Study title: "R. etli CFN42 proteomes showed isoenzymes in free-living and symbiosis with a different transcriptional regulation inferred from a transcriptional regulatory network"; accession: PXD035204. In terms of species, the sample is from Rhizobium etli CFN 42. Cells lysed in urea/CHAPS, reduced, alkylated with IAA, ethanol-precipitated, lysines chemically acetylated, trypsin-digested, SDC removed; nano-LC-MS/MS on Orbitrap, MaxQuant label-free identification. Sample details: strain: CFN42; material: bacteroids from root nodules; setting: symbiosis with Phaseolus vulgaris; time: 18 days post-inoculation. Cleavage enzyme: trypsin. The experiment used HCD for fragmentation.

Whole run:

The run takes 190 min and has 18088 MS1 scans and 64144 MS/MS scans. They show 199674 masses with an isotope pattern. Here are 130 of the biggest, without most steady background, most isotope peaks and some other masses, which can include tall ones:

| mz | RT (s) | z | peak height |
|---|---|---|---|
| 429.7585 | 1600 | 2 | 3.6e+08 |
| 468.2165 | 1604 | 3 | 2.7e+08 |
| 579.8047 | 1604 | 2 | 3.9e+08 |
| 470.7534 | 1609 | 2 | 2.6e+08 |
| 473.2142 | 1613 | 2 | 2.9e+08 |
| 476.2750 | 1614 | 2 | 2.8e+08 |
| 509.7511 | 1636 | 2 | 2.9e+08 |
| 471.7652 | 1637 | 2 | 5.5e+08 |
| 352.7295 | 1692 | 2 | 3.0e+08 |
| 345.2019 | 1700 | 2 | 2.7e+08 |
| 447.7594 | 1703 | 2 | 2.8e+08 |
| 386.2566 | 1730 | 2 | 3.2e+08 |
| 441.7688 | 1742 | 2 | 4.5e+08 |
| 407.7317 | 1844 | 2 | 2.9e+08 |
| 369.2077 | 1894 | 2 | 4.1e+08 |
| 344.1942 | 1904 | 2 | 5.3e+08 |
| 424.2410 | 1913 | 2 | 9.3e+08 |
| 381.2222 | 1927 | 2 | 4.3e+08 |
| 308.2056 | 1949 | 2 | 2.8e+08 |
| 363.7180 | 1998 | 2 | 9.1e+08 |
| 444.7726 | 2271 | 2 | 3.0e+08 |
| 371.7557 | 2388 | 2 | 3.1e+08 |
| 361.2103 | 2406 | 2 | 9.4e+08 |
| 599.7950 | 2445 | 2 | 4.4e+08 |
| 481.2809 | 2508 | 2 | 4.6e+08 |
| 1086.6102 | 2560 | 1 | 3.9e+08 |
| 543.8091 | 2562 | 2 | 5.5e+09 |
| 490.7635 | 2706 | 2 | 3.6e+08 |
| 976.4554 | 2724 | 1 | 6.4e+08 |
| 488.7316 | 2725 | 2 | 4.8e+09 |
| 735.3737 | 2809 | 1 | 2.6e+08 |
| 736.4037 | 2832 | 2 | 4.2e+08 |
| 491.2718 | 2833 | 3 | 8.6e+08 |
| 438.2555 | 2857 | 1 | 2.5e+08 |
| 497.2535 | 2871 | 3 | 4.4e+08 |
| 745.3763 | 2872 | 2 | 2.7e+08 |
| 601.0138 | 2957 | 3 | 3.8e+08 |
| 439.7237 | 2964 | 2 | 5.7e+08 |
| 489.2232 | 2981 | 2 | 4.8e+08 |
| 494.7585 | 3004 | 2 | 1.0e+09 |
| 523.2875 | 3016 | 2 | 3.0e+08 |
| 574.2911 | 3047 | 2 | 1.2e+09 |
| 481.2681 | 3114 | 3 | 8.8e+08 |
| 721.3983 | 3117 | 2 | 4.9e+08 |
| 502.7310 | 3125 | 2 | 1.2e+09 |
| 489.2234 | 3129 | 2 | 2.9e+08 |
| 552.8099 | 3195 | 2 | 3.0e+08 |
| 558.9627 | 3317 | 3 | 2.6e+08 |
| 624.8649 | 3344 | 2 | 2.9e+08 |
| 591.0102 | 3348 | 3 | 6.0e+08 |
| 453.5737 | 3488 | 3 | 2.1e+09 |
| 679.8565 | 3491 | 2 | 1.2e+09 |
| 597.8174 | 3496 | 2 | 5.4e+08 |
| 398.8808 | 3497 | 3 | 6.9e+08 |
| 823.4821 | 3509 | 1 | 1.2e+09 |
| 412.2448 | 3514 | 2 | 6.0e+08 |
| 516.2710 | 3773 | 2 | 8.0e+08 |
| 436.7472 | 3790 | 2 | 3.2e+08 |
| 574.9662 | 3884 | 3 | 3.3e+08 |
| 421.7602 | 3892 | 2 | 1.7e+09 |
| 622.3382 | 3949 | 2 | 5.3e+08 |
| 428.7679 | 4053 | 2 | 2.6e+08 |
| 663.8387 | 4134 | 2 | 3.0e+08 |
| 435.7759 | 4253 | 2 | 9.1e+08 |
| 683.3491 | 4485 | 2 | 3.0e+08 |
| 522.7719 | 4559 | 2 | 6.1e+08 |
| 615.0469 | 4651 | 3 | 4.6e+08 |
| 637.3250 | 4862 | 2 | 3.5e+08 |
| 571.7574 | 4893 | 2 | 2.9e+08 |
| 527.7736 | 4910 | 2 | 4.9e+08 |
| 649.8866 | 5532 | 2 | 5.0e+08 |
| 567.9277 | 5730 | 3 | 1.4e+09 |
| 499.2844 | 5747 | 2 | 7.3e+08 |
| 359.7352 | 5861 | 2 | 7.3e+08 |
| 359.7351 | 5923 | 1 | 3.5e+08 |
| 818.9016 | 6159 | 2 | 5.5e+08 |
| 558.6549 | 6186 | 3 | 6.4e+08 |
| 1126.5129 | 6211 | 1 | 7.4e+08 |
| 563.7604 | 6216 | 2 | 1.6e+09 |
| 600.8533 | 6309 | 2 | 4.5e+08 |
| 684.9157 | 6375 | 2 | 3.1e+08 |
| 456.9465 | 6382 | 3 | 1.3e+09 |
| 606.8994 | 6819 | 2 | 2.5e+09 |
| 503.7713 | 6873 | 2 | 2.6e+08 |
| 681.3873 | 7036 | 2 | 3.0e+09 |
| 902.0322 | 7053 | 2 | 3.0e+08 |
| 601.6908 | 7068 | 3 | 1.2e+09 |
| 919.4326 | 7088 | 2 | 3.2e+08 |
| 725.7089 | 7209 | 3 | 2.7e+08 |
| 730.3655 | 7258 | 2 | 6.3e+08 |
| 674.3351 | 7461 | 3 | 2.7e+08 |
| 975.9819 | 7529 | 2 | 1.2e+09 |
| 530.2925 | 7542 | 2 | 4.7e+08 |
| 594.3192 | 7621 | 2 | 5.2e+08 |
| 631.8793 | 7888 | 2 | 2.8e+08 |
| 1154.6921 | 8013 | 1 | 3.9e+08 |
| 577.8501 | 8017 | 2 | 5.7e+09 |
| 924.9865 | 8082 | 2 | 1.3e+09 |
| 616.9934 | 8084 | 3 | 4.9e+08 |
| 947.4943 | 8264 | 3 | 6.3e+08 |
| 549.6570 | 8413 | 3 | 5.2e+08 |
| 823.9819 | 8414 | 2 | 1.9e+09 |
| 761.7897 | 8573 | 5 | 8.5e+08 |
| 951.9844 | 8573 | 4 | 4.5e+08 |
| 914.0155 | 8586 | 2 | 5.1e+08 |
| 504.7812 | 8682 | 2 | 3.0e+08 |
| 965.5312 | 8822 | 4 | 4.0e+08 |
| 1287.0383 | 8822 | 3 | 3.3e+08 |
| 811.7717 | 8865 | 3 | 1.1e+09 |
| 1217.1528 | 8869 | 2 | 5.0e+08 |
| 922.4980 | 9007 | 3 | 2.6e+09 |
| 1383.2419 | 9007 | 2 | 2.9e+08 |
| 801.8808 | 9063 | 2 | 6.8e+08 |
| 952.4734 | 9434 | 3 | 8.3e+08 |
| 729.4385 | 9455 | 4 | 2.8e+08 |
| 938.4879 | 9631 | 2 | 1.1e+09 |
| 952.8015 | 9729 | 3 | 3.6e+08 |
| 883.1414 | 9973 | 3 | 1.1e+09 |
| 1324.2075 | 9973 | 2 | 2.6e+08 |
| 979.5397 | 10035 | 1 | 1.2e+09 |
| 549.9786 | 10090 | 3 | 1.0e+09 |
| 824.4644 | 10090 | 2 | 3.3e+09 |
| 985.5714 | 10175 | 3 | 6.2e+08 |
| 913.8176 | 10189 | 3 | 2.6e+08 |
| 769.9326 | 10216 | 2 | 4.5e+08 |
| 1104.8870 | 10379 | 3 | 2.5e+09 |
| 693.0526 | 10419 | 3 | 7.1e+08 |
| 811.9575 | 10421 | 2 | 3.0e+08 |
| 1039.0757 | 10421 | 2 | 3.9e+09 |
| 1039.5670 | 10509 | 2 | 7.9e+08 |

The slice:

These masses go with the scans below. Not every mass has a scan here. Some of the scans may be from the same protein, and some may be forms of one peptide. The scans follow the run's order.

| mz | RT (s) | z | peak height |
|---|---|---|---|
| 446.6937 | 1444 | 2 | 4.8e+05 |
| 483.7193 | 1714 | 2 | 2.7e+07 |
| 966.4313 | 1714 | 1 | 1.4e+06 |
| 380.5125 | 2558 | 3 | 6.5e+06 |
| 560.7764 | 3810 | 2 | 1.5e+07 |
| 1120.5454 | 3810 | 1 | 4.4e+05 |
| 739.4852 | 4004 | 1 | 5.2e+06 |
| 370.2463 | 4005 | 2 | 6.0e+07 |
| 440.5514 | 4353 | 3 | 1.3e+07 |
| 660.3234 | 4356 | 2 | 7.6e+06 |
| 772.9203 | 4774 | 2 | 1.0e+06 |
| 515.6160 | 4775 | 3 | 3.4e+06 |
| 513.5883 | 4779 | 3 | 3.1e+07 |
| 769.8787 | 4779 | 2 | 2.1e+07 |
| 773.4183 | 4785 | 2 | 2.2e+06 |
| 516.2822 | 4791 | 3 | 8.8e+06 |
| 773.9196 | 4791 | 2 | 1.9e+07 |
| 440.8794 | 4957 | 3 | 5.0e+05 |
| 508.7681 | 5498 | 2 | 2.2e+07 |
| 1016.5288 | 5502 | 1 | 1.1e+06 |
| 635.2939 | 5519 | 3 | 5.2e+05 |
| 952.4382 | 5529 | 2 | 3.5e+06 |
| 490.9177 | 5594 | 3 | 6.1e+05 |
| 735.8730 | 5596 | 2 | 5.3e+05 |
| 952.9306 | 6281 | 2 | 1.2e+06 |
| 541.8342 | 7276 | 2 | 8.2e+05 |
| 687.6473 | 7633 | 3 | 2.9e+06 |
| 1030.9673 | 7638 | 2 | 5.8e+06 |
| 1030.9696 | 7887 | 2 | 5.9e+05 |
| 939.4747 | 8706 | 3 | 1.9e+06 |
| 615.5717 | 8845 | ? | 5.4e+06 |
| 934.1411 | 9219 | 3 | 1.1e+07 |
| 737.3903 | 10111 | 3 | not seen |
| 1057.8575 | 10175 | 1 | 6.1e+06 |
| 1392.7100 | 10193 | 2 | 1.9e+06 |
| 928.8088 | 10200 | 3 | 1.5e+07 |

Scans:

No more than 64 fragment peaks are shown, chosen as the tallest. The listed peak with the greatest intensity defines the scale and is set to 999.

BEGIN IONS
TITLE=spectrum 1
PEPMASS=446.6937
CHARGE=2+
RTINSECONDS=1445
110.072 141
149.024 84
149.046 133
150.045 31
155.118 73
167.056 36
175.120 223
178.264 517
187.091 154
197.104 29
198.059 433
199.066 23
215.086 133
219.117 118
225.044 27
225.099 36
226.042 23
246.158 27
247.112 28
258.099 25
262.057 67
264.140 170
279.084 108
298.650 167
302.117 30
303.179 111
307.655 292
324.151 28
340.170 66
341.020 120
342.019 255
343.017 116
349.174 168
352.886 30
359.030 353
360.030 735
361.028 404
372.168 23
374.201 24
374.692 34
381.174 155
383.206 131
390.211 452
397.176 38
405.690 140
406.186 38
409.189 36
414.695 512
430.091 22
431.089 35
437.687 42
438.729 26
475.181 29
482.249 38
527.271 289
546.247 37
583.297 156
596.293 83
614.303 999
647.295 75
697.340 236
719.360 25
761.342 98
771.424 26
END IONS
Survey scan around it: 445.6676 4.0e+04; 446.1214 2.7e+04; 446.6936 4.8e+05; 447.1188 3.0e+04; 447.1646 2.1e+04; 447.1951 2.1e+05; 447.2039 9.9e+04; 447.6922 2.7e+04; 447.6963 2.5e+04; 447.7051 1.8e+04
What it could be:
  MM(+15.99)SHSGAR, probability 0.99
Protein: DNA-directed RNA polymerase subunit beta' (rpoC, Q2K9M3)
Peaks accounted for:
175.120	y1
246.158	y2
303.179	y3
390.211	y4
527.271	y5
264.140	y5++
614.303	y6
307.655	y6++
761.342	y7
381.174	y7++
279.084	b2
596.293	y6-H2O
298.650	y6-H2O++
697.340	y7-CH4SO
349.174	y7-CH4SO++
372.168	y7-H2O++
215.086	b2-CH4SO
302.117	b3-CH4SO
414.695	precursor-CH4SO++
437.687	precursor-H2O++
110.072	Imm-H

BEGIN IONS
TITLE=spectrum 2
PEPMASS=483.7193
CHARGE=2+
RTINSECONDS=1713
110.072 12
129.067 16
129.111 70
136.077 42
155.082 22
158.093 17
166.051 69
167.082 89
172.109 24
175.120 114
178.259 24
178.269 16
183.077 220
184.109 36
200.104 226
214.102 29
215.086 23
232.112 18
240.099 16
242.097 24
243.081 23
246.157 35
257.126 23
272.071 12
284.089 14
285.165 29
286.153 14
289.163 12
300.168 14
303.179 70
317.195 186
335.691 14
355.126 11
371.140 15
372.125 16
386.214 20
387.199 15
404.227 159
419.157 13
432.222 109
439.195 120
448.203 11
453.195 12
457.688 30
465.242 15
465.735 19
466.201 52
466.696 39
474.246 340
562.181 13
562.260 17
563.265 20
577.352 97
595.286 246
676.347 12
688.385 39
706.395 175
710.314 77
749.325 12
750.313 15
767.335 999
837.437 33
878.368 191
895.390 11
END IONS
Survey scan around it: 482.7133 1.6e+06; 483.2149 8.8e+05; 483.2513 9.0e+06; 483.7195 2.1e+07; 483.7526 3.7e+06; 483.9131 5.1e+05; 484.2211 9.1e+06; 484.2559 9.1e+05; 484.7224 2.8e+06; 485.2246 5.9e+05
What it could be:
  AQGDYDAAR, probability 0.99
Protein: Probable oxidoreductase protein, short-chain-dehydrogenase (SDR) superfamily (RHE_PE00431, Q2JZW7)
Peaks accounted for:
175.120	y1
246.157	y2
317.195	y3
432.222	y4
595.286	y5
710.314	y6
767.335	y7
895.390	y8
448.203	y8++
200.104	b2
257.126	b3
158.093	y1-NH3
300.168	y3-NH3
749.325	y7-H2O
750.313	y7-NH3
878.368	y8-NH3
439.195	y8-H2O++
183.077	b2-NH3
240.099	b3-NH3
355.126	b4-NH3
172.109	a2
136.077	Imm-Y

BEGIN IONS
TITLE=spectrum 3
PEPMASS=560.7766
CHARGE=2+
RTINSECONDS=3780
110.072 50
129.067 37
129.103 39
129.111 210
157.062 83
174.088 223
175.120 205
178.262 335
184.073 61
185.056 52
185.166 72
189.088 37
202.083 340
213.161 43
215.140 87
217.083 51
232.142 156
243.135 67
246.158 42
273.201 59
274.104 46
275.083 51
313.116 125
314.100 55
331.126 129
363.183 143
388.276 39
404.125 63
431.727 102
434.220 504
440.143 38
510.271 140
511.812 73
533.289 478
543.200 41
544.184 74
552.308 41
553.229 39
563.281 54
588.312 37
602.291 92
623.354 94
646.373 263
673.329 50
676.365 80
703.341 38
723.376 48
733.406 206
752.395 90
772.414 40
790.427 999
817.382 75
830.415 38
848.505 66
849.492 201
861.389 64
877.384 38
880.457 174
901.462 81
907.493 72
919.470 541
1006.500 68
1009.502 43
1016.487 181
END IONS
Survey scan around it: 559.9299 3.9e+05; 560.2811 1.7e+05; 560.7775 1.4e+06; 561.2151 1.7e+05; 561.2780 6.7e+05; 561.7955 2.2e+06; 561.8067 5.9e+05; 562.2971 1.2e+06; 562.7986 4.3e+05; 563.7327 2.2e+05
What it could be:
  NSEGSLVAMGR, probability 0.99
Protein: DNA-directed RNA polymerase subunit beta' (rpoC, Q2K9M3)
Peaks accounted for:
175.120	y1
232.142	y2
363.183	y3
434.220	y4
533.289	y5
646.373	y6
733.406	y7
790.427	y8
919.470	y9
1006.500	y10
202.083	b2
331.126	b3
772.414	y8-H2O
901.462	y9-H2O
184.073	b2-H2O
185.056	b2-NH3
313.116	b3-H2O
314.100	b3-NH3
174.088	a2
185.166	internal LV-CO
189.088	internal SE-CO
213.161	internal LV
217.083	internal SE
274.104	internal SEG

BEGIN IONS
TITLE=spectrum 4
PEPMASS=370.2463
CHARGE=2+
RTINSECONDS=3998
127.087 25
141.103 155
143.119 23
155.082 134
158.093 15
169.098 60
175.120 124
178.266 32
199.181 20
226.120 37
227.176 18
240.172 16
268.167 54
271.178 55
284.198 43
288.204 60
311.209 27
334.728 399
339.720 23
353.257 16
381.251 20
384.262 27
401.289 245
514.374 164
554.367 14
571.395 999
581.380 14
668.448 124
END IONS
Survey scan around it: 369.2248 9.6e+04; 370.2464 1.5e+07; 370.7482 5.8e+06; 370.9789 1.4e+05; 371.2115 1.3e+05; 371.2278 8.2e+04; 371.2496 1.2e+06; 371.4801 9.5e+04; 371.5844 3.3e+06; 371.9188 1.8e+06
What it could be:
  APGIIIR, probability 0.99
Protein: DNA-directed RNA polymerase subunit beta' (rpoC, Q2K9M3)
Peaks accounted for:
175.120	y1
288.204	y2
401.289	y3
514.374	y4
571.395	y5
668.448	y6
334.728	y6++
169.098	b2
226.120	b3
158.093	y1-NH3
271.178	y2-NH3
384.262	y3-NH3
554.367	y5-NH3
141.103	a2
127.087	internal PG-CO
155.082	internal PG
199.181	internal II-CO
227.176	internal II
268.167	internal PGI
284.198	internal GII
381.251	internal PGII

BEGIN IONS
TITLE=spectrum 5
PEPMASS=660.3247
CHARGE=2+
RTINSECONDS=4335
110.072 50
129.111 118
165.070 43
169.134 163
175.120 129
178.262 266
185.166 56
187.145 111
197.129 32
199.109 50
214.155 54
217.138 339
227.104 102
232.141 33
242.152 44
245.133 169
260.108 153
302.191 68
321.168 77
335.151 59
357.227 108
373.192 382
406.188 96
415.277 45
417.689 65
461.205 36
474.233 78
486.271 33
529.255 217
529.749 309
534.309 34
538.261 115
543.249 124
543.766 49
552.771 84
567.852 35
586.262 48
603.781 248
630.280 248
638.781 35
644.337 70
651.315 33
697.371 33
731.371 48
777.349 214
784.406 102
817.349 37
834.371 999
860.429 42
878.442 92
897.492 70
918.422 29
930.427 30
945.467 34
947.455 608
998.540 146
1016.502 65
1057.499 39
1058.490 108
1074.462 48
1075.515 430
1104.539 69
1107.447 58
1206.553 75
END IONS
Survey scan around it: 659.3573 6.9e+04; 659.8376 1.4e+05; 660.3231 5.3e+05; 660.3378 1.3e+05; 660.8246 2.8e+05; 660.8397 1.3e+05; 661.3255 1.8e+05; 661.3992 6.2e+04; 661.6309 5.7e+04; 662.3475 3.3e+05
What it could be:
  IMQLGFSHAC(+57.02)R, probability 0.99
Protein: DNA-directed RNA polymerase subunit beta' (rpoC, Q2K9M3)
Peaks accounted for:
175.120	y1
335.151	y2
406.188	y3
543.249	y4
630.280	y5
777.349	y6
834.371	y7
417.689	y7++
947.455	y8
474.233	y8++
1075.515	y9
538.261	y9++
1206.553	y10
603.781	y10++
245.133	b2
373.192	b3
486.271	b4
817.349	y7-NH3
930.427	y8-NH3
1057.499	y9-H2O
1058.490	y9-NH3
529.255	y9-H2O++
529.749	y9-NH3++
217.138	a2
651.315	precursor-H2O++
214.155	internal QL-CO
242.152	internal QL
260.108	internal MQ
110.072	Imm-H

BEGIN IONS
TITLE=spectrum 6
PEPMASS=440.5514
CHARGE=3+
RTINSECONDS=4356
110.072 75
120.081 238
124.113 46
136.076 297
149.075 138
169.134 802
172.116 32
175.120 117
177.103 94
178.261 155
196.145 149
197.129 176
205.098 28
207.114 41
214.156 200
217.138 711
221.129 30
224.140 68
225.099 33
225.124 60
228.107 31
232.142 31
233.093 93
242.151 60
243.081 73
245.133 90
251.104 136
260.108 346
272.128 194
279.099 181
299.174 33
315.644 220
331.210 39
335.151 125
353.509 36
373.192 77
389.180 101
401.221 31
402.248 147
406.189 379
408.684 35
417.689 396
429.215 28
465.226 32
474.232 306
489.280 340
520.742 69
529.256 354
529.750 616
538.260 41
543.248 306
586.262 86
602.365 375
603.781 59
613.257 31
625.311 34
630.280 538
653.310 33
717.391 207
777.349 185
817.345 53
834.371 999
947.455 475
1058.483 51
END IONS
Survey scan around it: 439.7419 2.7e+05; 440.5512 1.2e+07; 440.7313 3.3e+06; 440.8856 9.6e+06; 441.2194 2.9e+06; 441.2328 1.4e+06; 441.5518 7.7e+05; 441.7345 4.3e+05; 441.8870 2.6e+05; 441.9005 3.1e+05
The same neutral mass as scan 5, in a different charge state and at about the same time. Recurring here: that scan's y5, y6, y7, y7++, y8, y8++, y9++ and y10++.
What it could be:
  IMQLGFSHAC(+57.02)R, probability 0.99
Protein: DNA-directed RNA polymerase subunit beta' (rpoC, Q2K9M3)
Peaks accounted for:
175.120	y1
335.151	y2
406.189	y3
543.248	y4
272.128	y4++
630.280	y5
315.644	y5++
777.349	y6
389.180	y6++
834.371	y7
417.689	y7++
947.455	y8
474.232	y8++
538.260	y9++
603.781	y10++
245.133	b2
373.192	b3
613.257	y5-NH3
817.345	y7-NH3
408.684	y7-H2O++
465.226	y8-H2O++
1058.483	y9-NH3
529.256	y9-H2O++
529.750	y9-NH3++
217.138	a2
177.103	internal GF-CO
205.098	internal GF
214.156	internal QL-CO
225.099	internal SH
242.151	internal QL
260.108	internal MQ
299.174	internal QLG
110.072	Imm-H
120.081	Imm-F

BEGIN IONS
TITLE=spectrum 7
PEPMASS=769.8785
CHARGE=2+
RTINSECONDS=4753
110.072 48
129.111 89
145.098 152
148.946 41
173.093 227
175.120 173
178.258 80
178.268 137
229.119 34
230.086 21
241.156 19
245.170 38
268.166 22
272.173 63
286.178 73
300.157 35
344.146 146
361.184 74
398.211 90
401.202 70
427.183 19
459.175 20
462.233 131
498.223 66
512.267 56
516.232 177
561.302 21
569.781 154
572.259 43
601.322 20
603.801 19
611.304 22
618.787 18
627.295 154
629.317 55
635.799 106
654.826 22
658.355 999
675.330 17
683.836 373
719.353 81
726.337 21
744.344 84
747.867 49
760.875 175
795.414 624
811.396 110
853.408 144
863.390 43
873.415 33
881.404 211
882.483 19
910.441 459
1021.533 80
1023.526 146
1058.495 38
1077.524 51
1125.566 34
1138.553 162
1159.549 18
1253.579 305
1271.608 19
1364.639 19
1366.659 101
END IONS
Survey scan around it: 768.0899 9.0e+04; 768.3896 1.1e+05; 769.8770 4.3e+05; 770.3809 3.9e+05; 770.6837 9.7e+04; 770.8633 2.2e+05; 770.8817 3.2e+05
What it could be:
  TALDDIDHPVTGER, probability 0.99
Protein: DNA-directed RNA polymerase subunit beta' (rpoC, Q2K9M3)
Peaks accounted for:
175.120	y1
361.184	y3
462.233	y4
561.302	y5
658.355	y6
795.414	y7
398.211	y7++
910.441	y8
1023.526	y9
512.267	y9++
1138.553	y10
569.781	y10++
1253.579	y11
627.295	y11++
1366.659	y12
683.836	y12++
719.353	y13++
173.093	b2
286.178	b3
401.202	b4
516.232	b5
629.317	b6
744.344	b7
881.404	b8
1077.524	b10
1364.639	b13
268.166	b3-H2O
498.223	b5-H2O
611.304	b6-H2O
726.337	b7-H2O
863.390	b8-H2O
145.098	a2
601.322	a6
853.408	a8
760.875	precursor-H2O++
229.119	internal LD
300.157	internal ALD
344.146	internal LDD
459.175	internal DDID
110.072	Imm-H

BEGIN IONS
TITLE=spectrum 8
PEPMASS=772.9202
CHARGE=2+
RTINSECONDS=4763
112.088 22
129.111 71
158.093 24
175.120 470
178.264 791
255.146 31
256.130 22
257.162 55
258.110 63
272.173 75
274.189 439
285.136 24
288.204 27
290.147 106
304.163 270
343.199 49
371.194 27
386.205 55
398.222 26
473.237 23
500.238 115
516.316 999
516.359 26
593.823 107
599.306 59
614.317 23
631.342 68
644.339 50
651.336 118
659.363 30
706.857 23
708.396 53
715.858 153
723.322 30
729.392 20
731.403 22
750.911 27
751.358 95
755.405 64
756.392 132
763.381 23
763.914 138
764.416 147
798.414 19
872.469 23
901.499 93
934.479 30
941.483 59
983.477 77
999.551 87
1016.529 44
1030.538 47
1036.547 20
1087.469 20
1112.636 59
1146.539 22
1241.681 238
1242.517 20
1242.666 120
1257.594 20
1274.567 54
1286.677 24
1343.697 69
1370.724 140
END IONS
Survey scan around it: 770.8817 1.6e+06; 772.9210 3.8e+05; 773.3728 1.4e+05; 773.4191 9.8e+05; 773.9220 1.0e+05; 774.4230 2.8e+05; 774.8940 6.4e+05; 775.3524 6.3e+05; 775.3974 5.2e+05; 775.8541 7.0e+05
What it could be:
  IATSRDELILEER, probability 0.95
Protein: DNA-directed RNA polymerase subunit beta' (rpoC, Q2K9M3)
Peaks accounted for:
175.120	y1
304.163	y2
901.499	y7
1016.529	y8
644.339	b6
999.551	b9
1112.636	b10
1241.681	b11
1370.724	b12
158.093	y1-NH3
1343.697	y11-NH3
763.914	precursor-H2O++
112.088	Imm-R-NH3
764.416	precursor-H2O++ 13C

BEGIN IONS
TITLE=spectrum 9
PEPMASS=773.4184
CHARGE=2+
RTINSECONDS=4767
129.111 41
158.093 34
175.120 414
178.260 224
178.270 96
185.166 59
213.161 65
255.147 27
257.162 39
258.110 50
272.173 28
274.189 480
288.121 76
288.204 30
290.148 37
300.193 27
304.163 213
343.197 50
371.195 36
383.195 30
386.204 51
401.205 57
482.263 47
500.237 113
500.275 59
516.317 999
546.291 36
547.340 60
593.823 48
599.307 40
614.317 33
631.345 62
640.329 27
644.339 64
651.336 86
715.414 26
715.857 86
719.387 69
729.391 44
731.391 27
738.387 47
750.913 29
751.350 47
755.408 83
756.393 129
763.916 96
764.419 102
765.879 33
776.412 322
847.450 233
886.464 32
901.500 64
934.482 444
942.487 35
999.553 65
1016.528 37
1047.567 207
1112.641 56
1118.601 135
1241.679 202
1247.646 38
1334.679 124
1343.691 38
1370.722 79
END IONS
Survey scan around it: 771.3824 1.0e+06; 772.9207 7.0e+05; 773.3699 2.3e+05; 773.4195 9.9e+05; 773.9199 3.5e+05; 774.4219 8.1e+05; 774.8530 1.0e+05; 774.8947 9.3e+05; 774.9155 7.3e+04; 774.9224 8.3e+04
What it could be:
  IATSRDELILEER with an M+1 precursor, probability 0.99
Protein: DNA-directed RNA polymerase subunit beta' (rpoC, Q2K9M3)
Peaks accounted for:
175.120	y1
304.163	y2
546.291	y4
901.500	y7
1016.528	y8
644.339	b6
886.464	b8
999.553	b9
500.275	b9++
1112.641	b10
1241.679	b11
1370.722	b12
158.093	y1-NH3
1343.691	y11-NH3
763.916	precursor-H2O++
764.419	precursor-H2O++ 13C

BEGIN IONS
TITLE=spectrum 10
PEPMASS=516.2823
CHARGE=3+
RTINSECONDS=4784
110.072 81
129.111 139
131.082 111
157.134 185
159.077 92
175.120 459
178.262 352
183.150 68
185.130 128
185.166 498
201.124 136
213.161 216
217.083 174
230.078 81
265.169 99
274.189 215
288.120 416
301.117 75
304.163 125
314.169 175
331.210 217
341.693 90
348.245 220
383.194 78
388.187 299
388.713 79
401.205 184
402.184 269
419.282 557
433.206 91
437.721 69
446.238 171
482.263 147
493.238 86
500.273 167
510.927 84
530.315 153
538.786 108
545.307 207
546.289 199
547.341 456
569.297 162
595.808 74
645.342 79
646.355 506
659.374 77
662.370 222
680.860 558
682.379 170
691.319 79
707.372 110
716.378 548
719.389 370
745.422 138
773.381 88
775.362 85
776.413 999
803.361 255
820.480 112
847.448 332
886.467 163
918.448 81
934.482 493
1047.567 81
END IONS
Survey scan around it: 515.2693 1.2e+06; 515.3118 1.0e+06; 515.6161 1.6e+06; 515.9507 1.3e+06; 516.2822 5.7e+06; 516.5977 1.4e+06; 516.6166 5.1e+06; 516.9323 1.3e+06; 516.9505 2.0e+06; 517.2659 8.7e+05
What it could be:
  IATSRDELILEER with an M+2 precursor, probability 0.90
Protein: DNA-directed RNA polymerase subunit beta' (rpoC, Q2K9M3)
Peaks accounted for:
175.120	y1
304.163	y2
433.206	y3
546.289	y4
659.374	y5
680.860	y11++
716.378	y12++
185.130	b2
773.381	b7
886.467	b8
707.372	y12-H2O++
157.134	a2

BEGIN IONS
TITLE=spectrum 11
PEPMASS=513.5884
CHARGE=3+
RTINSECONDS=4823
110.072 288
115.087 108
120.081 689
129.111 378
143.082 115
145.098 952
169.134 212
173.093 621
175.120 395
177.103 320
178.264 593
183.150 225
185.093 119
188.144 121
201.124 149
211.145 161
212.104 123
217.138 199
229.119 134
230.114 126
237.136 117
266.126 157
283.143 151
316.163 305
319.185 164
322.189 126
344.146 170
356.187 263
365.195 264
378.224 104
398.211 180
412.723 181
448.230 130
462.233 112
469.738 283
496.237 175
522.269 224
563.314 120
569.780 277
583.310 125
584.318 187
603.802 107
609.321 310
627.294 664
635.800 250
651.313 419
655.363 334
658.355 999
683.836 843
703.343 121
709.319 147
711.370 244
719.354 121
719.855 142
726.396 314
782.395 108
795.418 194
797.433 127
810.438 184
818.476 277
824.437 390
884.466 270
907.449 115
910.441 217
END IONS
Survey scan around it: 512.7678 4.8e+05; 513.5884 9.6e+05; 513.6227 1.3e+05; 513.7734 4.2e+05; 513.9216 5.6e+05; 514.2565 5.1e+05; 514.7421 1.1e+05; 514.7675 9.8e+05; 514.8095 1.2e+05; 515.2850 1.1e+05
Same neutral mass as scan 7, at another charge. Shared peaks include that scan's y6, y7, y7++, y8, y10++, y11++, y12++ and y13++.
What it could be:
  TALDDIDHPVTGER, probability 0.99
Protein: DNA-directed RNA polymerase subunit beta' (rpoC, Q2K9M3)
Peaks accounted for:
175.120	y1
462.233	y4
658.355	y6
795.418	y7
398.211	y7++
910.441	y8
569.780	y10++
627.294	y11++
683.836	y12++
719.354	y13++
173.093	b2
145.098	a2
344.146	internal LDD
110.072	Imm-H
719.855	y13++ 13C

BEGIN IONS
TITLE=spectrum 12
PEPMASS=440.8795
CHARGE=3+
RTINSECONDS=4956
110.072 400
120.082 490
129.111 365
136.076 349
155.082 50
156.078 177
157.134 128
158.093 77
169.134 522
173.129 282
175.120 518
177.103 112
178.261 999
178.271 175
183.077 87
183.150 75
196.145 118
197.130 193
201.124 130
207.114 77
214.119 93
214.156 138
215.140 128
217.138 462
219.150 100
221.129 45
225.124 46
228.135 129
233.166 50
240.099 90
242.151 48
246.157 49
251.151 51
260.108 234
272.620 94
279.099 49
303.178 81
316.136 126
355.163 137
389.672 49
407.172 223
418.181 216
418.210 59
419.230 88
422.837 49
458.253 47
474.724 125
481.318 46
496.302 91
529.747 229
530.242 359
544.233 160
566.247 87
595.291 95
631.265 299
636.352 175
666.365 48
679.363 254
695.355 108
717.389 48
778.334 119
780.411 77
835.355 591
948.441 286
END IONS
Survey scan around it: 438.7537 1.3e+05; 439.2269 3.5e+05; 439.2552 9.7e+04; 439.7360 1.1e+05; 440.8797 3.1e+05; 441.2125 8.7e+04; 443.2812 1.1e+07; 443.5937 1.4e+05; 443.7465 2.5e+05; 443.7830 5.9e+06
What it could be: unidentified

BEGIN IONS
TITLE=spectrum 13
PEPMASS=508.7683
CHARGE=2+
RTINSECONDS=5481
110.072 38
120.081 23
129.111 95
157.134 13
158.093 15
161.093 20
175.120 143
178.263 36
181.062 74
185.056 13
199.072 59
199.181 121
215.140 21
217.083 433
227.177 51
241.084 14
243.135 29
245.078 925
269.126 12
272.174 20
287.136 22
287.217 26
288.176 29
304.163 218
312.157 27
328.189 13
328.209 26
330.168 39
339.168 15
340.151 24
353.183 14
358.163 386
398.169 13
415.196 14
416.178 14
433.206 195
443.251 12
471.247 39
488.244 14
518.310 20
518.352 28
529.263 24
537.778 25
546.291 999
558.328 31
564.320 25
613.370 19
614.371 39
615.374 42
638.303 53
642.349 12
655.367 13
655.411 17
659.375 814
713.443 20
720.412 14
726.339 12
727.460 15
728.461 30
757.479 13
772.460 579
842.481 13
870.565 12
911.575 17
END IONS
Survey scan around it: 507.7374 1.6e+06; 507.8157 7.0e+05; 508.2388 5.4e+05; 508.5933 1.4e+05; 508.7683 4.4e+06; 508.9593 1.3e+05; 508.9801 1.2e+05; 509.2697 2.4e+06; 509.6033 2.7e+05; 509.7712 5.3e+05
Relative to scan 8, the neutral mass is about 528.30 Da lighter. Recurring here: that scan's y1 and y2. Moved by the same mass: that scan's b9 to 471.247 (b4 here).
What it could be:
  DELILEER, probability 0.99
Protein: DNA-directed RNA polymerase subunit beta' (rpoC, Q2K9M3)
Peaks accounted for:
175.120	y1
304.163	y2
433.206	y3
546.291	y4
659.375	y5
772.460	y6
245.078	b2
358.163	b3
471.247	b4
158.093	y1-NH3
287.136	y2-NH3
415.196	y3-H2O
416.178	y3-NH3
529.263	y4-NH3
642.349	y5-NH3
340.151	b3-H2O
217.083	a2
330.168	a3
443.251	a4
199.181	internal LI-CO
215.140	internal EL-CO
227.177	internal LI
243.135	internal EL

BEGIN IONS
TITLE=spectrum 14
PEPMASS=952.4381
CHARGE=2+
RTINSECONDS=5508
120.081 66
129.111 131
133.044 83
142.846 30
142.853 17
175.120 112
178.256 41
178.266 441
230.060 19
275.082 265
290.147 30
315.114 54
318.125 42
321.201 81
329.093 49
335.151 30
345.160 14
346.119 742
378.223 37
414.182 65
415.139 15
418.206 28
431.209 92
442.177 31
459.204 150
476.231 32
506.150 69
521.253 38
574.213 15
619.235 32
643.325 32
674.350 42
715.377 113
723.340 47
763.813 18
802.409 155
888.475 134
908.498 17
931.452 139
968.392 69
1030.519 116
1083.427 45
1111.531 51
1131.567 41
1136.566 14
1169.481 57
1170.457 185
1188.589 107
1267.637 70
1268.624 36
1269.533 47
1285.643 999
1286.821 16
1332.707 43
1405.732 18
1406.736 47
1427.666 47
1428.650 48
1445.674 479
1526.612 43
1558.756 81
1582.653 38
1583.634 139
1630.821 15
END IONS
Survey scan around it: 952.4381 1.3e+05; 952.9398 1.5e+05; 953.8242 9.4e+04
What it could be:
  C(+57.02)NAIC(+57.02)PGTVESPSLQDR, probability 0.99
Protein: Probable oxidoreductase protein, short-chain-dehydrogenase (SDR) superfamily (RHE_PE00431, Q2JZW7)
Peaks accounted for:
175.120	y1
290.147	y2
418.206	y3
715.377	y6
802.409	y7
931.452	y8
1030.519	y9
1131.567	y10
1188.589	y11
1285.643	y12
643.325	y12++
1445.674	y13
723.340	y13++
1558.756	y14
275.082	b2
346.119	b3
459.204	b4
619.235	b5
1267.637	y12-H2O
1268.624	y12-NH3
1427.666	y13-H2O
1428.650	y13-NH3
329.093	b3-NH3
442.177	b4-NH3
1269.533	b12-NH3
133.044	a1
318.125	a3
431.209	a4
315.114	internal C(+57.02)PG
345.160	internal AIC(+57.02)

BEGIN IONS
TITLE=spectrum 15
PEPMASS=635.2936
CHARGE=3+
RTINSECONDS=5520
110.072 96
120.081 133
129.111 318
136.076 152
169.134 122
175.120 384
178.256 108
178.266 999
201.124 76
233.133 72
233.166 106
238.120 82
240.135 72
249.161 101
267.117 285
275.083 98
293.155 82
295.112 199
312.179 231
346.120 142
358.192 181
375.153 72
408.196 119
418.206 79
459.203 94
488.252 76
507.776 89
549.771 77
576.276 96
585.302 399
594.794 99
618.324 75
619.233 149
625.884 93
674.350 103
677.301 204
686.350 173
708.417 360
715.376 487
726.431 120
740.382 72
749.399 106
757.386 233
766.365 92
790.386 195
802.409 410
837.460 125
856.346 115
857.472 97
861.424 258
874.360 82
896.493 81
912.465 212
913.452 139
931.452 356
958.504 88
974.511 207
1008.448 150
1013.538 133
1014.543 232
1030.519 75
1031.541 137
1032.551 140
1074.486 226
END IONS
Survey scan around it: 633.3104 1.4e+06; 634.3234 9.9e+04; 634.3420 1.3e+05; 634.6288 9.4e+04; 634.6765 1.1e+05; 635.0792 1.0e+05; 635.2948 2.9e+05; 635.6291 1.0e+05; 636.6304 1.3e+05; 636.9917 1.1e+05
Same neutral mass as scan 14, at another charge and at about the same time. Shared peaks include that scan's b4, b5, y1, y3, y6, y7, y8 and y9.
What it could be:
  C(+57.02)NAIC(+57.02)PGTVESPSLQDR, probability 0.99
Protein: Probable oxidoreductase protein, short-chain-dehydrogenase (SDR) superfamily (RHE_PE00431, Q2JZW7)
Peaks accounted for:
175.120	y1
418.206	y3
618.324	y5
715.376	y6
358.192	y6++
802.409	y7
931.452	y8
1030.519	y9
594.794	y11++
275.083	b2
346.120	b3
459.203	b4
619.233	b5
874.360	b8
913.452	y8-H2O
856.346	b8-H2O

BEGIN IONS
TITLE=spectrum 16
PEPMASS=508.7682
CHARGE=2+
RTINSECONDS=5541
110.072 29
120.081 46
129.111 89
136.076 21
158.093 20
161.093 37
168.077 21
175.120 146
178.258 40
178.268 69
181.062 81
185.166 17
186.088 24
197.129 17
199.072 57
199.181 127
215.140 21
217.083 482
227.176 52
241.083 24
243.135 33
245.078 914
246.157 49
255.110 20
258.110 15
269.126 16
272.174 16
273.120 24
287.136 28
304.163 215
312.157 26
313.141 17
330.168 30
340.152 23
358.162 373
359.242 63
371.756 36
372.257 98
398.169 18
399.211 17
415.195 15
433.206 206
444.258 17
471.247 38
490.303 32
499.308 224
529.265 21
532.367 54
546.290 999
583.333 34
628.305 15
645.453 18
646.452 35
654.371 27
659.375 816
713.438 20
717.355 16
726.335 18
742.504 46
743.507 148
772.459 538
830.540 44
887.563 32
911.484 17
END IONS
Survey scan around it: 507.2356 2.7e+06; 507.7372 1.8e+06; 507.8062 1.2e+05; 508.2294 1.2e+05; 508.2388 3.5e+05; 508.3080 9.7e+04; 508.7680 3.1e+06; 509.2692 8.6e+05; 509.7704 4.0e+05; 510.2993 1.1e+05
Same precursor as scan 13. Recurring here: that scan's b3, b4, y1, y2, y3, y4, y5 and y6.
What it could be:
  DELILEER, probability 0.99
Protein: DNA-directed RNA polymerase subunit beta' (rpoC, Q2K9M3)
Peaks accounted for:
175.120	y1
304.163	y2
433.206	y3
546.290	y4
659.375	y5
772.459	y6
245.078	b2
358.162	b3
471.247	b4
158.093	y1-NH3
287.136	y2-NH3
415.195	y3-H2O
529.265	y4-NH3
340.152	b3-H2O
217.083	a2
330.168	a3
199.181	internal LI-CO
215.140	internal EL-CO
227.176	internal LI
243.135	internal EL

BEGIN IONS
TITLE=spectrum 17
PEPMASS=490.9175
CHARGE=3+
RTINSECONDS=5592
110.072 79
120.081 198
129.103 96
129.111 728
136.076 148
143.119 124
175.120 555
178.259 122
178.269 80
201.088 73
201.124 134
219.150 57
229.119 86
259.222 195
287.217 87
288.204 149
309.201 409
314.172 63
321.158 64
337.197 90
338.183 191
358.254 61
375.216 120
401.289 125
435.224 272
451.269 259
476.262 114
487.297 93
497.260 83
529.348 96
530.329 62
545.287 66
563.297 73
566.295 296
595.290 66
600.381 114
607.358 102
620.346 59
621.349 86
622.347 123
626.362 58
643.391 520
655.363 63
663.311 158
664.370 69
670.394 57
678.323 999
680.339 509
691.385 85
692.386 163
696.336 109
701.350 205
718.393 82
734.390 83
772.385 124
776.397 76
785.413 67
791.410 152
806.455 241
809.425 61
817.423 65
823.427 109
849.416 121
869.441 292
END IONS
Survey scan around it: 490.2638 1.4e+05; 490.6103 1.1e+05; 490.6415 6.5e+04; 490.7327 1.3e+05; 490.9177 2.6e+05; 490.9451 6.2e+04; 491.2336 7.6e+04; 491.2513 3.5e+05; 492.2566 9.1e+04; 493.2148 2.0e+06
What it could be:
  RFATSDLNDLYR, probability 0.99
Protein: DNA-directed RNA polymerase subunit beta' (rpoC, Q2K9M3)
Peaks accounted for:
175.120	y1
338.183	y2
451.269	y3
566.295	y4
680.339	y5
375.216	b3
476.262	b4
563.297	b5
678.323	b6
791.410	b7
321.158	y2-NH3
663.311	y5-NH3
776.397	y6-NH3
545.287	b5-H2O
120.081	Imm-F
136.076	Imm-Y

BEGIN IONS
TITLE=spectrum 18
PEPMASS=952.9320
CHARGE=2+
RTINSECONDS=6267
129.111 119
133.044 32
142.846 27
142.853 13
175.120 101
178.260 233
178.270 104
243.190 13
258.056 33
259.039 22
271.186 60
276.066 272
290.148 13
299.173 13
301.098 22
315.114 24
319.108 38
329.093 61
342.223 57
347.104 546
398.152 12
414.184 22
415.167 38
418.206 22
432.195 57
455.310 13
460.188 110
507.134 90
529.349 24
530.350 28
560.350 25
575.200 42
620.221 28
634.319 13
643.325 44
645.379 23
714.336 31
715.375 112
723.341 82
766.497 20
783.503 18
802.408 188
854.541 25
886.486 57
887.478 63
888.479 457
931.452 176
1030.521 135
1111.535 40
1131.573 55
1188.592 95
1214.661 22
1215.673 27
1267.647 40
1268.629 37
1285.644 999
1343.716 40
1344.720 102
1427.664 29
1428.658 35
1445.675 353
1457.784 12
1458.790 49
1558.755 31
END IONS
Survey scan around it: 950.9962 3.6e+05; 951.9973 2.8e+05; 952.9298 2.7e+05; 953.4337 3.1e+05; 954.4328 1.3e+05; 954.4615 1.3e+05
Compared with scan 14, this peptide measures about 0.99 Da heavier. Recurring here: that scan's y9, y10, y11, y12, y12++, y13, y13++ and y14. Shifted by that mass: that scan's b2 to 276.066, b3 to 347.104, b4 to 460.188, b5 to 620.221.
What it could be:
  C(+57.02)N(+0.98)AIC(+57.02)PGTVESPSLQDR, probability 0.99
Protein: Probable oxidoreductase protein, short-chain-dehydrogenase (SDR) superfamily (RHE_PE00431, Q2JZW7)
Peaks accounted for:
175.120	y1
290.148	y2
418.206	y3
715.375	y6
802.408	y7
931.452	y8
1030.521	y9
1131.573	y10
1188.592	y11
1285.644	y12
643.325	y12++
1445.675	y13
723.341	y13++
1558.755	y14
276.066	b2
347.104	b3
460.188	b4
620.221	b5
634.319	y12-H2O++
1427.664	y13-H2O
1428.658	y13-NH3
714.336	y13-H2O++
258.056	b2-H2O
259.039	b2-NH3
329.093	b3-H2O
133.044	a1
319.108	a3
432.195	a4
315.114	internal C(+57.02)PG

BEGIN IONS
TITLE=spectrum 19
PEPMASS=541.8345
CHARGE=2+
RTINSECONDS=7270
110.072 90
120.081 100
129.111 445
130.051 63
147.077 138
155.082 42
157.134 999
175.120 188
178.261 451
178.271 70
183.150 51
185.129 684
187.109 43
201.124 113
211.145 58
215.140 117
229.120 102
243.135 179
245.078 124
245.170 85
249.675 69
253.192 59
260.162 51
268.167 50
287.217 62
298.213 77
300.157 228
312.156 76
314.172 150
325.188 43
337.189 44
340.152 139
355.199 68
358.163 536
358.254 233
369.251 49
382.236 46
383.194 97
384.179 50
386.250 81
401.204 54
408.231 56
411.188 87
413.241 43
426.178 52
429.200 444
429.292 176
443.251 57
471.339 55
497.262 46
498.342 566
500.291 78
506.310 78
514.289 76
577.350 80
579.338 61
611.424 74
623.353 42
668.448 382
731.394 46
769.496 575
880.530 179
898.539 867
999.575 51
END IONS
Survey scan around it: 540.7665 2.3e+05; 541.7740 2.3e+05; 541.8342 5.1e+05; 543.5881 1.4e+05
What it could be:
  AIETGLPLIR, probability 0.99
Protein: Apolipoprotein N-acyltransferase (lnt, Q2KD92)
Peaks accounted for:
175.120	y1
498.342	y4
611.424	y5
668.448	y6
769.496	y7
898.539	y8
185.129	b2
314.172	b3
880.530	y8-H2O
157.134	a2
183.150	internal LP-CO
211.145	internal LP
215.140	internal IE-CO
243.135	internal IE
268.167	internal GLP
401.204	internal IETG

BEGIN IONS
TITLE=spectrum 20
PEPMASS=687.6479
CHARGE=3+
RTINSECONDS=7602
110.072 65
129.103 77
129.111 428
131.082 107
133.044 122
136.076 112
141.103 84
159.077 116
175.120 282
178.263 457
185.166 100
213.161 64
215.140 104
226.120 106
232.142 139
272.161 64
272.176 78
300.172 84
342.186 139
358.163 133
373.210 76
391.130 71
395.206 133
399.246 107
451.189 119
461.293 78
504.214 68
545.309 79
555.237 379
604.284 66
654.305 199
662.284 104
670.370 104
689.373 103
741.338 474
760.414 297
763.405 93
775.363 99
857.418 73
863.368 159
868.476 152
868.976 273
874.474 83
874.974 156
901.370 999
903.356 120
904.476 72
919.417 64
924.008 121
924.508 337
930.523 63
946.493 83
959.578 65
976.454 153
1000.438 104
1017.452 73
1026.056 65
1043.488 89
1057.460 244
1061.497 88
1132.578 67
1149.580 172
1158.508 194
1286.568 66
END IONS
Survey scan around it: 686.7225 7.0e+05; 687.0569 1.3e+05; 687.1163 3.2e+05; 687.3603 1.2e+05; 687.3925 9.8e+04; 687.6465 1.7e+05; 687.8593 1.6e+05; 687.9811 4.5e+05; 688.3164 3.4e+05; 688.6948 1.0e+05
What it could be:
  SALTC(+57.02)EIQTGVC(+57.02)SVC(+57.02)YGR, probability 0.99
Protein: DNA-directed RNA polymerase subunit beta' (rpoC, Q2K9M3)
Peaks accounted for:
175.120	y1
232.142	y2
395.206	y3
555.237	y4
654.305	y5
741.338	y6
901.370	y7
451.189	y7++
1000.438	y8
1057.460	y9
1158.508	y10
1286.568	y11
159.077	b2
272.161	b3
373.210	b4
662.284	b6
775.363	b7
1061.497	b10
1043.488	b10-H2O
131.082	a2
215.140	internal LT
391.130	internal TC(+57.02)E
504.214	internal LTC(+57.02)E
133.044	Imm-C(cam)
136.076	Imm-Y

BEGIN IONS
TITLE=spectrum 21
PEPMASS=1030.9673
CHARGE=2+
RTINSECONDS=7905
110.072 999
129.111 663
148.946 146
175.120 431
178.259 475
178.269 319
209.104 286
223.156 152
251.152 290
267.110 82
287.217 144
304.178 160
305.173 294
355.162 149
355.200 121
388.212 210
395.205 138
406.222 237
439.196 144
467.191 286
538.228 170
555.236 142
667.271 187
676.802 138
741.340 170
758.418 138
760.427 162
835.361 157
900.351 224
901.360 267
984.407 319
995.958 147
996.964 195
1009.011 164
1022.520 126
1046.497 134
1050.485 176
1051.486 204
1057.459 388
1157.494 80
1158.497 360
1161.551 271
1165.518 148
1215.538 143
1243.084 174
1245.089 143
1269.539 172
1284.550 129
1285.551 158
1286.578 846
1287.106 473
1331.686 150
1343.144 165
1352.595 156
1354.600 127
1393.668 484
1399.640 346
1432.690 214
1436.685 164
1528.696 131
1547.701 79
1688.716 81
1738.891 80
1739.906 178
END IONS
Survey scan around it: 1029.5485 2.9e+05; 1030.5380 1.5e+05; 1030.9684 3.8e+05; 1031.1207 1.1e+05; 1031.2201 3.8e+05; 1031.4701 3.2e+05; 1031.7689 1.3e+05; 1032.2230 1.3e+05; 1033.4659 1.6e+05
Same neutral mass as scan 20, at another charge, but 5 min later. Recurring here: that scan's y1, y3, y4, y6, y7, y9, y10 and y11.
What it could be:
  SALTC(+57.02)EIQTGVC(+57.02)SVC(+57.02)YGR, probability 0.99
Protein: DNA-directed RNA polymerase subunit beta' (rpoC, Q2K9M3)
Peaks accounted for:
175.120	y1
395.205	y3
555.236	y4
741.340	y6
901.360	y7
1057.459	y9
1158.497	y10
1286.578	y11
1399.640	y12
1528.696	y13
1688.716	y14
1269.539	y11-NH3
355.200	b4-H2O

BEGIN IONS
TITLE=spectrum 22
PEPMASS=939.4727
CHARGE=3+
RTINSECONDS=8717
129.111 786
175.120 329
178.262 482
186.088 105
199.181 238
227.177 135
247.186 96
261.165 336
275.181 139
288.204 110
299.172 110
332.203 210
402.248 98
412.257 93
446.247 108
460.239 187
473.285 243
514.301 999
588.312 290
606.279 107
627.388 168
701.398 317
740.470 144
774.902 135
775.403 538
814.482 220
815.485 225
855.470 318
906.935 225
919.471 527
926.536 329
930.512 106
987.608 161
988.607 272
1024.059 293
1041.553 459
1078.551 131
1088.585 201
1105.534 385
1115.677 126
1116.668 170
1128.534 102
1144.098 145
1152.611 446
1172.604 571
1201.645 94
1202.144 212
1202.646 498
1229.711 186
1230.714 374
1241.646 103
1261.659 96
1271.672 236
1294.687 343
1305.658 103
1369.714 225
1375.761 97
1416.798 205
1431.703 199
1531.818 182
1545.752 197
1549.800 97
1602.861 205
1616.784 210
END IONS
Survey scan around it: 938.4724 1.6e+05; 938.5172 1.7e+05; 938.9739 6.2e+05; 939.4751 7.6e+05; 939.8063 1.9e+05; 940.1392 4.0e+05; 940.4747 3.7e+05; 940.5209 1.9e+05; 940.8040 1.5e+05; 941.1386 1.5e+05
What it could be:
  GTPVNM(+15.99)GEAVGVIAAQSIGEPGTQLTM(+15.99)R, probability 0.60
Protein: DNA-directed RNA polymerase subunit beta' (rpoC, Q2K9M3), if the peptide is right
Peaks accounted for:
175.120	y1
919.471	y8
460.239	y8++
1105.534	y10
1305.658	y12
1128.534	b12
701.398	y6-CH4SO
855.470	y8-CH4SO
1241.646	y12-CH4SO
1369.714	y13-CH4SO

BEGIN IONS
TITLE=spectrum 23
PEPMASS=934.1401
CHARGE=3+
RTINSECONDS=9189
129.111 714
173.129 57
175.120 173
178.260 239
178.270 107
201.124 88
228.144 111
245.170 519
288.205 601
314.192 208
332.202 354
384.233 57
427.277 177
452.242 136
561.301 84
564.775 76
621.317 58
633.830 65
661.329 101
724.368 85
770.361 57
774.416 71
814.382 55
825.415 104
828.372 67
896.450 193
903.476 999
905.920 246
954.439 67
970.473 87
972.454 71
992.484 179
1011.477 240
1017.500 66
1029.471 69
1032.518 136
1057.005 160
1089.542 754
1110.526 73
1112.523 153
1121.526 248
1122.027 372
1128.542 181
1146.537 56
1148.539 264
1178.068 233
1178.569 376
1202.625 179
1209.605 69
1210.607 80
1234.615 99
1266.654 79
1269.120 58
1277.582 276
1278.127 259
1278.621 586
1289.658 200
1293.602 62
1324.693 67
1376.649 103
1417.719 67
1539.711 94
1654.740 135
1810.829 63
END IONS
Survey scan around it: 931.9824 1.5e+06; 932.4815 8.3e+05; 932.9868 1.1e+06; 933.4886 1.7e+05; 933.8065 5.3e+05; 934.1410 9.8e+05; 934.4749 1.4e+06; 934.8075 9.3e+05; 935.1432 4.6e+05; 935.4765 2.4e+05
What it could be:
  GTPVNM(+15.99)GEAVGVIAAQSIGEPGTQLTMR, probability 0.90
Protein: DNA-directed RNA polymerase subunit beta' (rpoC, Q2K9M3)
Peaks accounted for:
175.120	y1
903.476	y8
452.242	y8++
1032.518	y9
1089.542	y10
1202.625	y11
1289.658	y12
1417.719	y13
972.454	b10
1029.471	b11
1128.542	b12
954.439	b10-H2O
1110.526	b12-H2O

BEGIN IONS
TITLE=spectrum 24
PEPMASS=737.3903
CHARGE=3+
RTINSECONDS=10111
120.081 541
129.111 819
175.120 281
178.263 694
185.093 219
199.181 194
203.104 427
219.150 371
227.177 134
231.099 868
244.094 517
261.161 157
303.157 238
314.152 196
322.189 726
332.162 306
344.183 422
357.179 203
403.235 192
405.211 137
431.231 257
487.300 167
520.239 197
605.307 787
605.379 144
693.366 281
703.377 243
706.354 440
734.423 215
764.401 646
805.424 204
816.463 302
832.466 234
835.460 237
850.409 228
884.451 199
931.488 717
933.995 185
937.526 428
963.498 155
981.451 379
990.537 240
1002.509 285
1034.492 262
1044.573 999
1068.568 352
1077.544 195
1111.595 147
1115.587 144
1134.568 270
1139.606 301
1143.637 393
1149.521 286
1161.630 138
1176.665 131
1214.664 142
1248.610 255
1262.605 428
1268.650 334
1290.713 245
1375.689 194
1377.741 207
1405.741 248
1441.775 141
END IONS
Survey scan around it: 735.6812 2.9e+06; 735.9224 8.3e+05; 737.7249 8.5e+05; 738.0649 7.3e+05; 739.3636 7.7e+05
What it could be:
  TELVAALHILDGGDVTPADFR, probability 0.99
Protein: Probable transglycosylase protein (RHE_CH00122, Q2KDY9)
Peaks accounted for:
175.120	y1
322.189	y2
605.307	y5
303.157	y5++
706.354	y6
805.424	y7
1034.492	y10
1149.521	y11
1262.605	y12
1375.689	y13
884.451	y17++
933.995	y18++
990.537	y19++
231.099	b2
344.183	b3
1176.665	b11
1290.713	b13
1405.741	b14
703.377	b14++
203.104	a2
1377.741	a14
120.081	Imm-F

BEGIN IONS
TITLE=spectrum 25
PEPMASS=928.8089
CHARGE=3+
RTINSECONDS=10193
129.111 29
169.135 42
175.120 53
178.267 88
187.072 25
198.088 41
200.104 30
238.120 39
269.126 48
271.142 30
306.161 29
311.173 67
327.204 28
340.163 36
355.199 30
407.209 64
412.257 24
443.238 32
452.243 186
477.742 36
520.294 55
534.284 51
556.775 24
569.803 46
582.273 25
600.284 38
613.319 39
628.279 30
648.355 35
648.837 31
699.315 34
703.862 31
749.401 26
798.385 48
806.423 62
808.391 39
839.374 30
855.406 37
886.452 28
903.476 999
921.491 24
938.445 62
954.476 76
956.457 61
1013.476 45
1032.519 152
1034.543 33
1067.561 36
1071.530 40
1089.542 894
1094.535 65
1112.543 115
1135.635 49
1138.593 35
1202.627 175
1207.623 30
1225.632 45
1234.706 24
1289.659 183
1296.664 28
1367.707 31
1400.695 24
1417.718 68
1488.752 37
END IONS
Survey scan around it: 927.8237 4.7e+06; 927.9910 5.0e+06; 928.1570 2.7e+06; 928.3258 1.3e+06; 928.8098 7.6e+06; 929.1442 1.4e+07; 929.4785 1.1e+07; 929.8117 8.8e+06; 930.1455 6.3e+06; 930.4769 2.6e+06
Against scan 23, the neutral mass is about 15.99 Da lighter. Recurring here: scan 23's y1, y8, y8++, y9, y10, y11, y12 and y13. Moved by the same mass: that scan's b10 to 956.457, b11 to 1013.476, b12 to 1112.543.
What it could be:
  GTPVNMGEAVGVIAAQSIGEPGTQLTMR, probability 0.99
Protein: DNA-directed RNA polymerase subunit beta' (rpoC, Q2K9M3)
Peaks accounted for:
175.120	y1
306.161	y2
407.209	y3
520.294	y4
648.355	y5
749.401	y6
806.423	y7
903.476	y8
452.243	y8++
1032.519	y9
1089.542	y10
1202.627	y11
1289.659	y12
1417.718	y13
1488.752	y14
355.199	b4
600.284	b6
956.457	b10
1013.476	b11
1112.543	b12
1225.632	b13
1296.664	b14
1367.707	b15
886.452	y8-NH3
443.238	y8-H2O++
1071.530	y10-H2O
1400.695	y13-NH3
238.120	b3-H2O
582.273	b6-H2O
839.374	b9-H2O
938.445	b10-H2O
1094.535	b12-H2O
1207.623	b13-H2O
327.204	a4
187.072	internal GE
200.104	internal AQ
271.142	internal AAQ
311.173	internal PVN
628.279	internal PVNMGE

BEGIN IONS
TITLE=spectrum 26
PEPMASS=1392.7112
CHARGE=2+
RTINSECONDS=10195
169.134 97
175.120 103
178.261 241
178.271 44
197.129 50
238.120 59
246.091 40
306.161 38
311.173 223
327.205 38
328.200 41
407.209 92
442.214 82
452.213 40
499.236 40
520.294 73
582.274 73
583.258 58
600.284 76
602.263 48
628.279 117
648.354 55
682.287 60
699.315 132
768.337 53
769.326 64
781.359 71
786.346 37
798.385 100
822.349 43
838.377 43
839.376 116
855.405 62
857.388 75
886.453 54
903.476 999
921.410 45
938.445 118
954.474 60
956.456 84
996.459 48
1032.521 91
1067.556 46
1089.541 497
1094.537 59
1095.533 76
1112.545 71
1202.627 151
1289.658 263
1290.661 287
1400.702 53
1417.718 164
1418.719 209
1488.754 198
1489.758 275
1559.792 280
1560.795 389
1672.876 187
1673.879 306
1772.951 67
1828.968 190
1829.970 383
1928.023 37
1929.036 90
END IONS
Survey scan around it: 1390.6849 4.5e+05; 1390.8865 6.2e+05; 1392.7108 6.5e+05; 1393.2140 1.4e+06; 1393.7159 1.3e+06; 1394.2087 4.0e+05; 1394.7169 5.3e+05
The same neutral mass as scan 25, at another charge and at about the same time. Shared peaks include that scan's y5, y8, y9, y10, y11, y12, y13 and y14.
What it could be:
  GTPVNMGEAVGVIAAQSIGEPGTQLTMR, probability 0.99
Protein: DNA-directed RNA polymerase subunit beta' (rpoC, Q2K9M3)
Peaks accounted for:
175.120	y1
306.161	y2
407.209	y3
520.294	y4
648.354	y5
903.476	y8
1032.521	y9
1089.541	y10
1202.627	y11
1289.658	y12
1417.718	y13
1488.754	y14
1559.792	y15
1672.876	y16
1828.968	y18
1928.023	y19
600.284	b6
786.346	b8
857.388	b9
956.456	b10
1112.545	b12
886.453	y8-NH3
1400.702	y13-NH3
238.120	b3-H2O
452.213	b5-NH3
582.274	b6-H2O
583.258	b6-NH3
768.337	b8-H2O
769.326	b8-NH3
839.376	b9-H2O
938.445	b10-H2O
996.459	b11-NH3
1094.537	b12-H2O
169.134	internal PV-CO
197.129	internal PV
246.091	internal NM
311.173	internal PVN
327.205	internal AVGV
442.214	internal PVNM
499.236	internal PVNMG
628.279	internal PVNMGE
1095.533	b12-H2O 13C
1290.661	y12 13C
1418.719	y13 13C
1489.758	y14 13C
1560.795	y15 13C
1673.879	y16 13C
1829.970	y18 13C

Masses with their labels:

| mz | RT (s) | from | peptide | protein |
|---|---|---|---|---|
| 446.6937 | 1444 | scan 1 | MM(+15.99)SHSGAR | rpoC |
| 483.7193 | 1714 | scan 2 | AQGDYDAAR | Probable oxidoreductase protein, short-chain-dehydrogenase (SDR) superfamily (Q2JZW7) |
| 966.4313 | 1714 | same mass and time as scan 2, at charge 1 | AQGDYDAAR | Probable oxidoreductase protein, short-chain-dehydrogenase (SDR) superfamily (Q2JZW7) |
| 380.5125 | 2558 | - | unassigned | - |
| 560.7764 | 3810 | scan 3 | NSEGSLVAMGR | rpoC |
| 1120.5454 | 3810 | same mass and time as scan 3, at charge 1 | NSEGSLVAMGR | rpoC |
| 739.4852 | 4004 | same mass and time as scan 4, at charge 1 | APGIIIR | rpoC |
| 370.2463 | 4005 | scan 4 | APGIIIR | rpoC |
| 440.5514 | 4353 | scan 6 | IMQLGFSHAC(+57.02)R | rpoC |
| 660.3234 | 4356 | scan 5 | IMQLGFSHAC(+57.02)R | rpoC |
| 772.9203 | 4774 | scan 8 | IATSRDELILEER | rpoC |
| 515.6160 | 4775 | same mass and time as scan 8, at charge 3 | IATSRDELILEER | rpoC |
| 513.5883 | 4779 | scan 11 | TALDDIDHPVTGER | rpoC |
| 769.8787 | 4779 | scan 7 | TALDDIDHPVTGER | rpoC |
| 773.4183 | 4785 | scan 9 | IATSRDELILEER with an M+1 precursor | rpoC |
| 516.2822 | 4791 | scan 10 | IATSRDELILEER with an M+2 precursor | rpoC |
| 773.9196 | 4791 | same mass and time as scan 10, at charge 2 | IATSRDELILEER with an M+2 precursor | rpoC |
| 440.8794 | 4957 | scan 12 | unassigned | - |
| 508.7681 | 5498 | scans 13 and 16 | DELILEER | rpoC |
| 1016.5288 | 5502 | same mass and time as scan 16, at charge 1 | DELILEER | rpoC |
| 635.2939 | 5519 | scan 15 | C(+57.02)NAIC(+57.02)PGTVESPSLQDR | Probable oxidoreductase protein, short-chain-dehydrogenase (SDR) superfamily (Q2JZW7) |
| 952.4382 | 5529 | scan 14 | C(+57.02)NAIC(+57.02)PGTVESPSLQDR | Probable oxidoreductase protein, short-chain-dehydrogenase (SDR) superfamily (Q2JZW7) |
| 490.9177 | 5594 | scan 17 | RFATSDLNDLYR | rpoC |
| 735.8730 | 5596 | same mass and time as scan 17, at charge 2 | RFATSDLNDLYR | rpoC |
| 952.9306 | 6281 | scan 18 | C(+57.02)N(+0.98)AIC(+57.02)PGTVESPSLQDR | Probable oxidoreductase protein, short-chain-dehydrogenase (SDR) superfamily (Q2JZW7) |
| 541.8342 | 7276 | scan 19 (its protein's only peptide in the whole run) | AIETGLPLIR | lnt (rests on one peptide) |
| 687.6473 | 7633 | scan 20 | SALTC(+57.02)EIQTGVC(+57.02)SVC(+57.02)YGR | rpoC |
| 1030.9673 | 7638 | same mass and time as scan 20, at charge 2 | SALTC(+57.02)EIQTGVC(+57.02)SVC(+57.02)YGR | rpoC |
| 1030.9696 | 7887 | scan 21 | SALTC(+57.02)EIQTGVC(+57.02)SVC(+57.02)YGR | rpoC |
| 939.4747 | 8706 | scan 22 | GTPVNM(+15.99)GEAVGVIAAQSIGEPGTQLTM(+15.99)R (uncertain) | rpoC, if the peptide is right |
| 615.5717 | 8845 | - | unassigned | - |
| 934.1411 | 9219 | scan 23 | GTPVNM(+15.99)GEAVGVIAAQSIGEPGTQLTMR | rpoC |
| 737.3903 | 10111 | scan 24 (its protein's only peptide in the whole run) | TELVAALHILDGGDVTPADFR | Probable transglycosylase protein (Q2KDY9) (rests on one peptide) |
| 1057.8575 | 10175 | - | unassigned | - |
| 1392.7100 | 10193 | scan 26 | GTPVNMGEAVGVIAAQSIGEPGTQLTMR | rpoC |
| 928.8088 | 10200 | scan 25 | GTPVNMGEAVGVIAAQSIGEPGTQLTMR | rpoC |

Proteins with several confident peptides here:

- Scans 1, 3, 4, 5, 6, 7, 8, 9, 10, 11, 13, 16, 17, 20, 21, 23, 25 and 26: 10 peptides of DNA-directed RNA polymerase subunit beta' (rpoC, Q2K9M3). These scans cover residues 261-272, 289-295, 624-634, 721-728, 840-853, 881-898, 903-930, 964-974 and 1366-1378 of its 1402 residues. Scan 22 may belong here too.
- Scans 2, 14, 15 and 18: 2 peptides of Probable oxidoreductase protein, short-chain-dehydrogenase (SDR) superfamily (RHE_PE00431, Q2JZW7). These scans cover residues 173-189 and 192-200 of its 244 residues.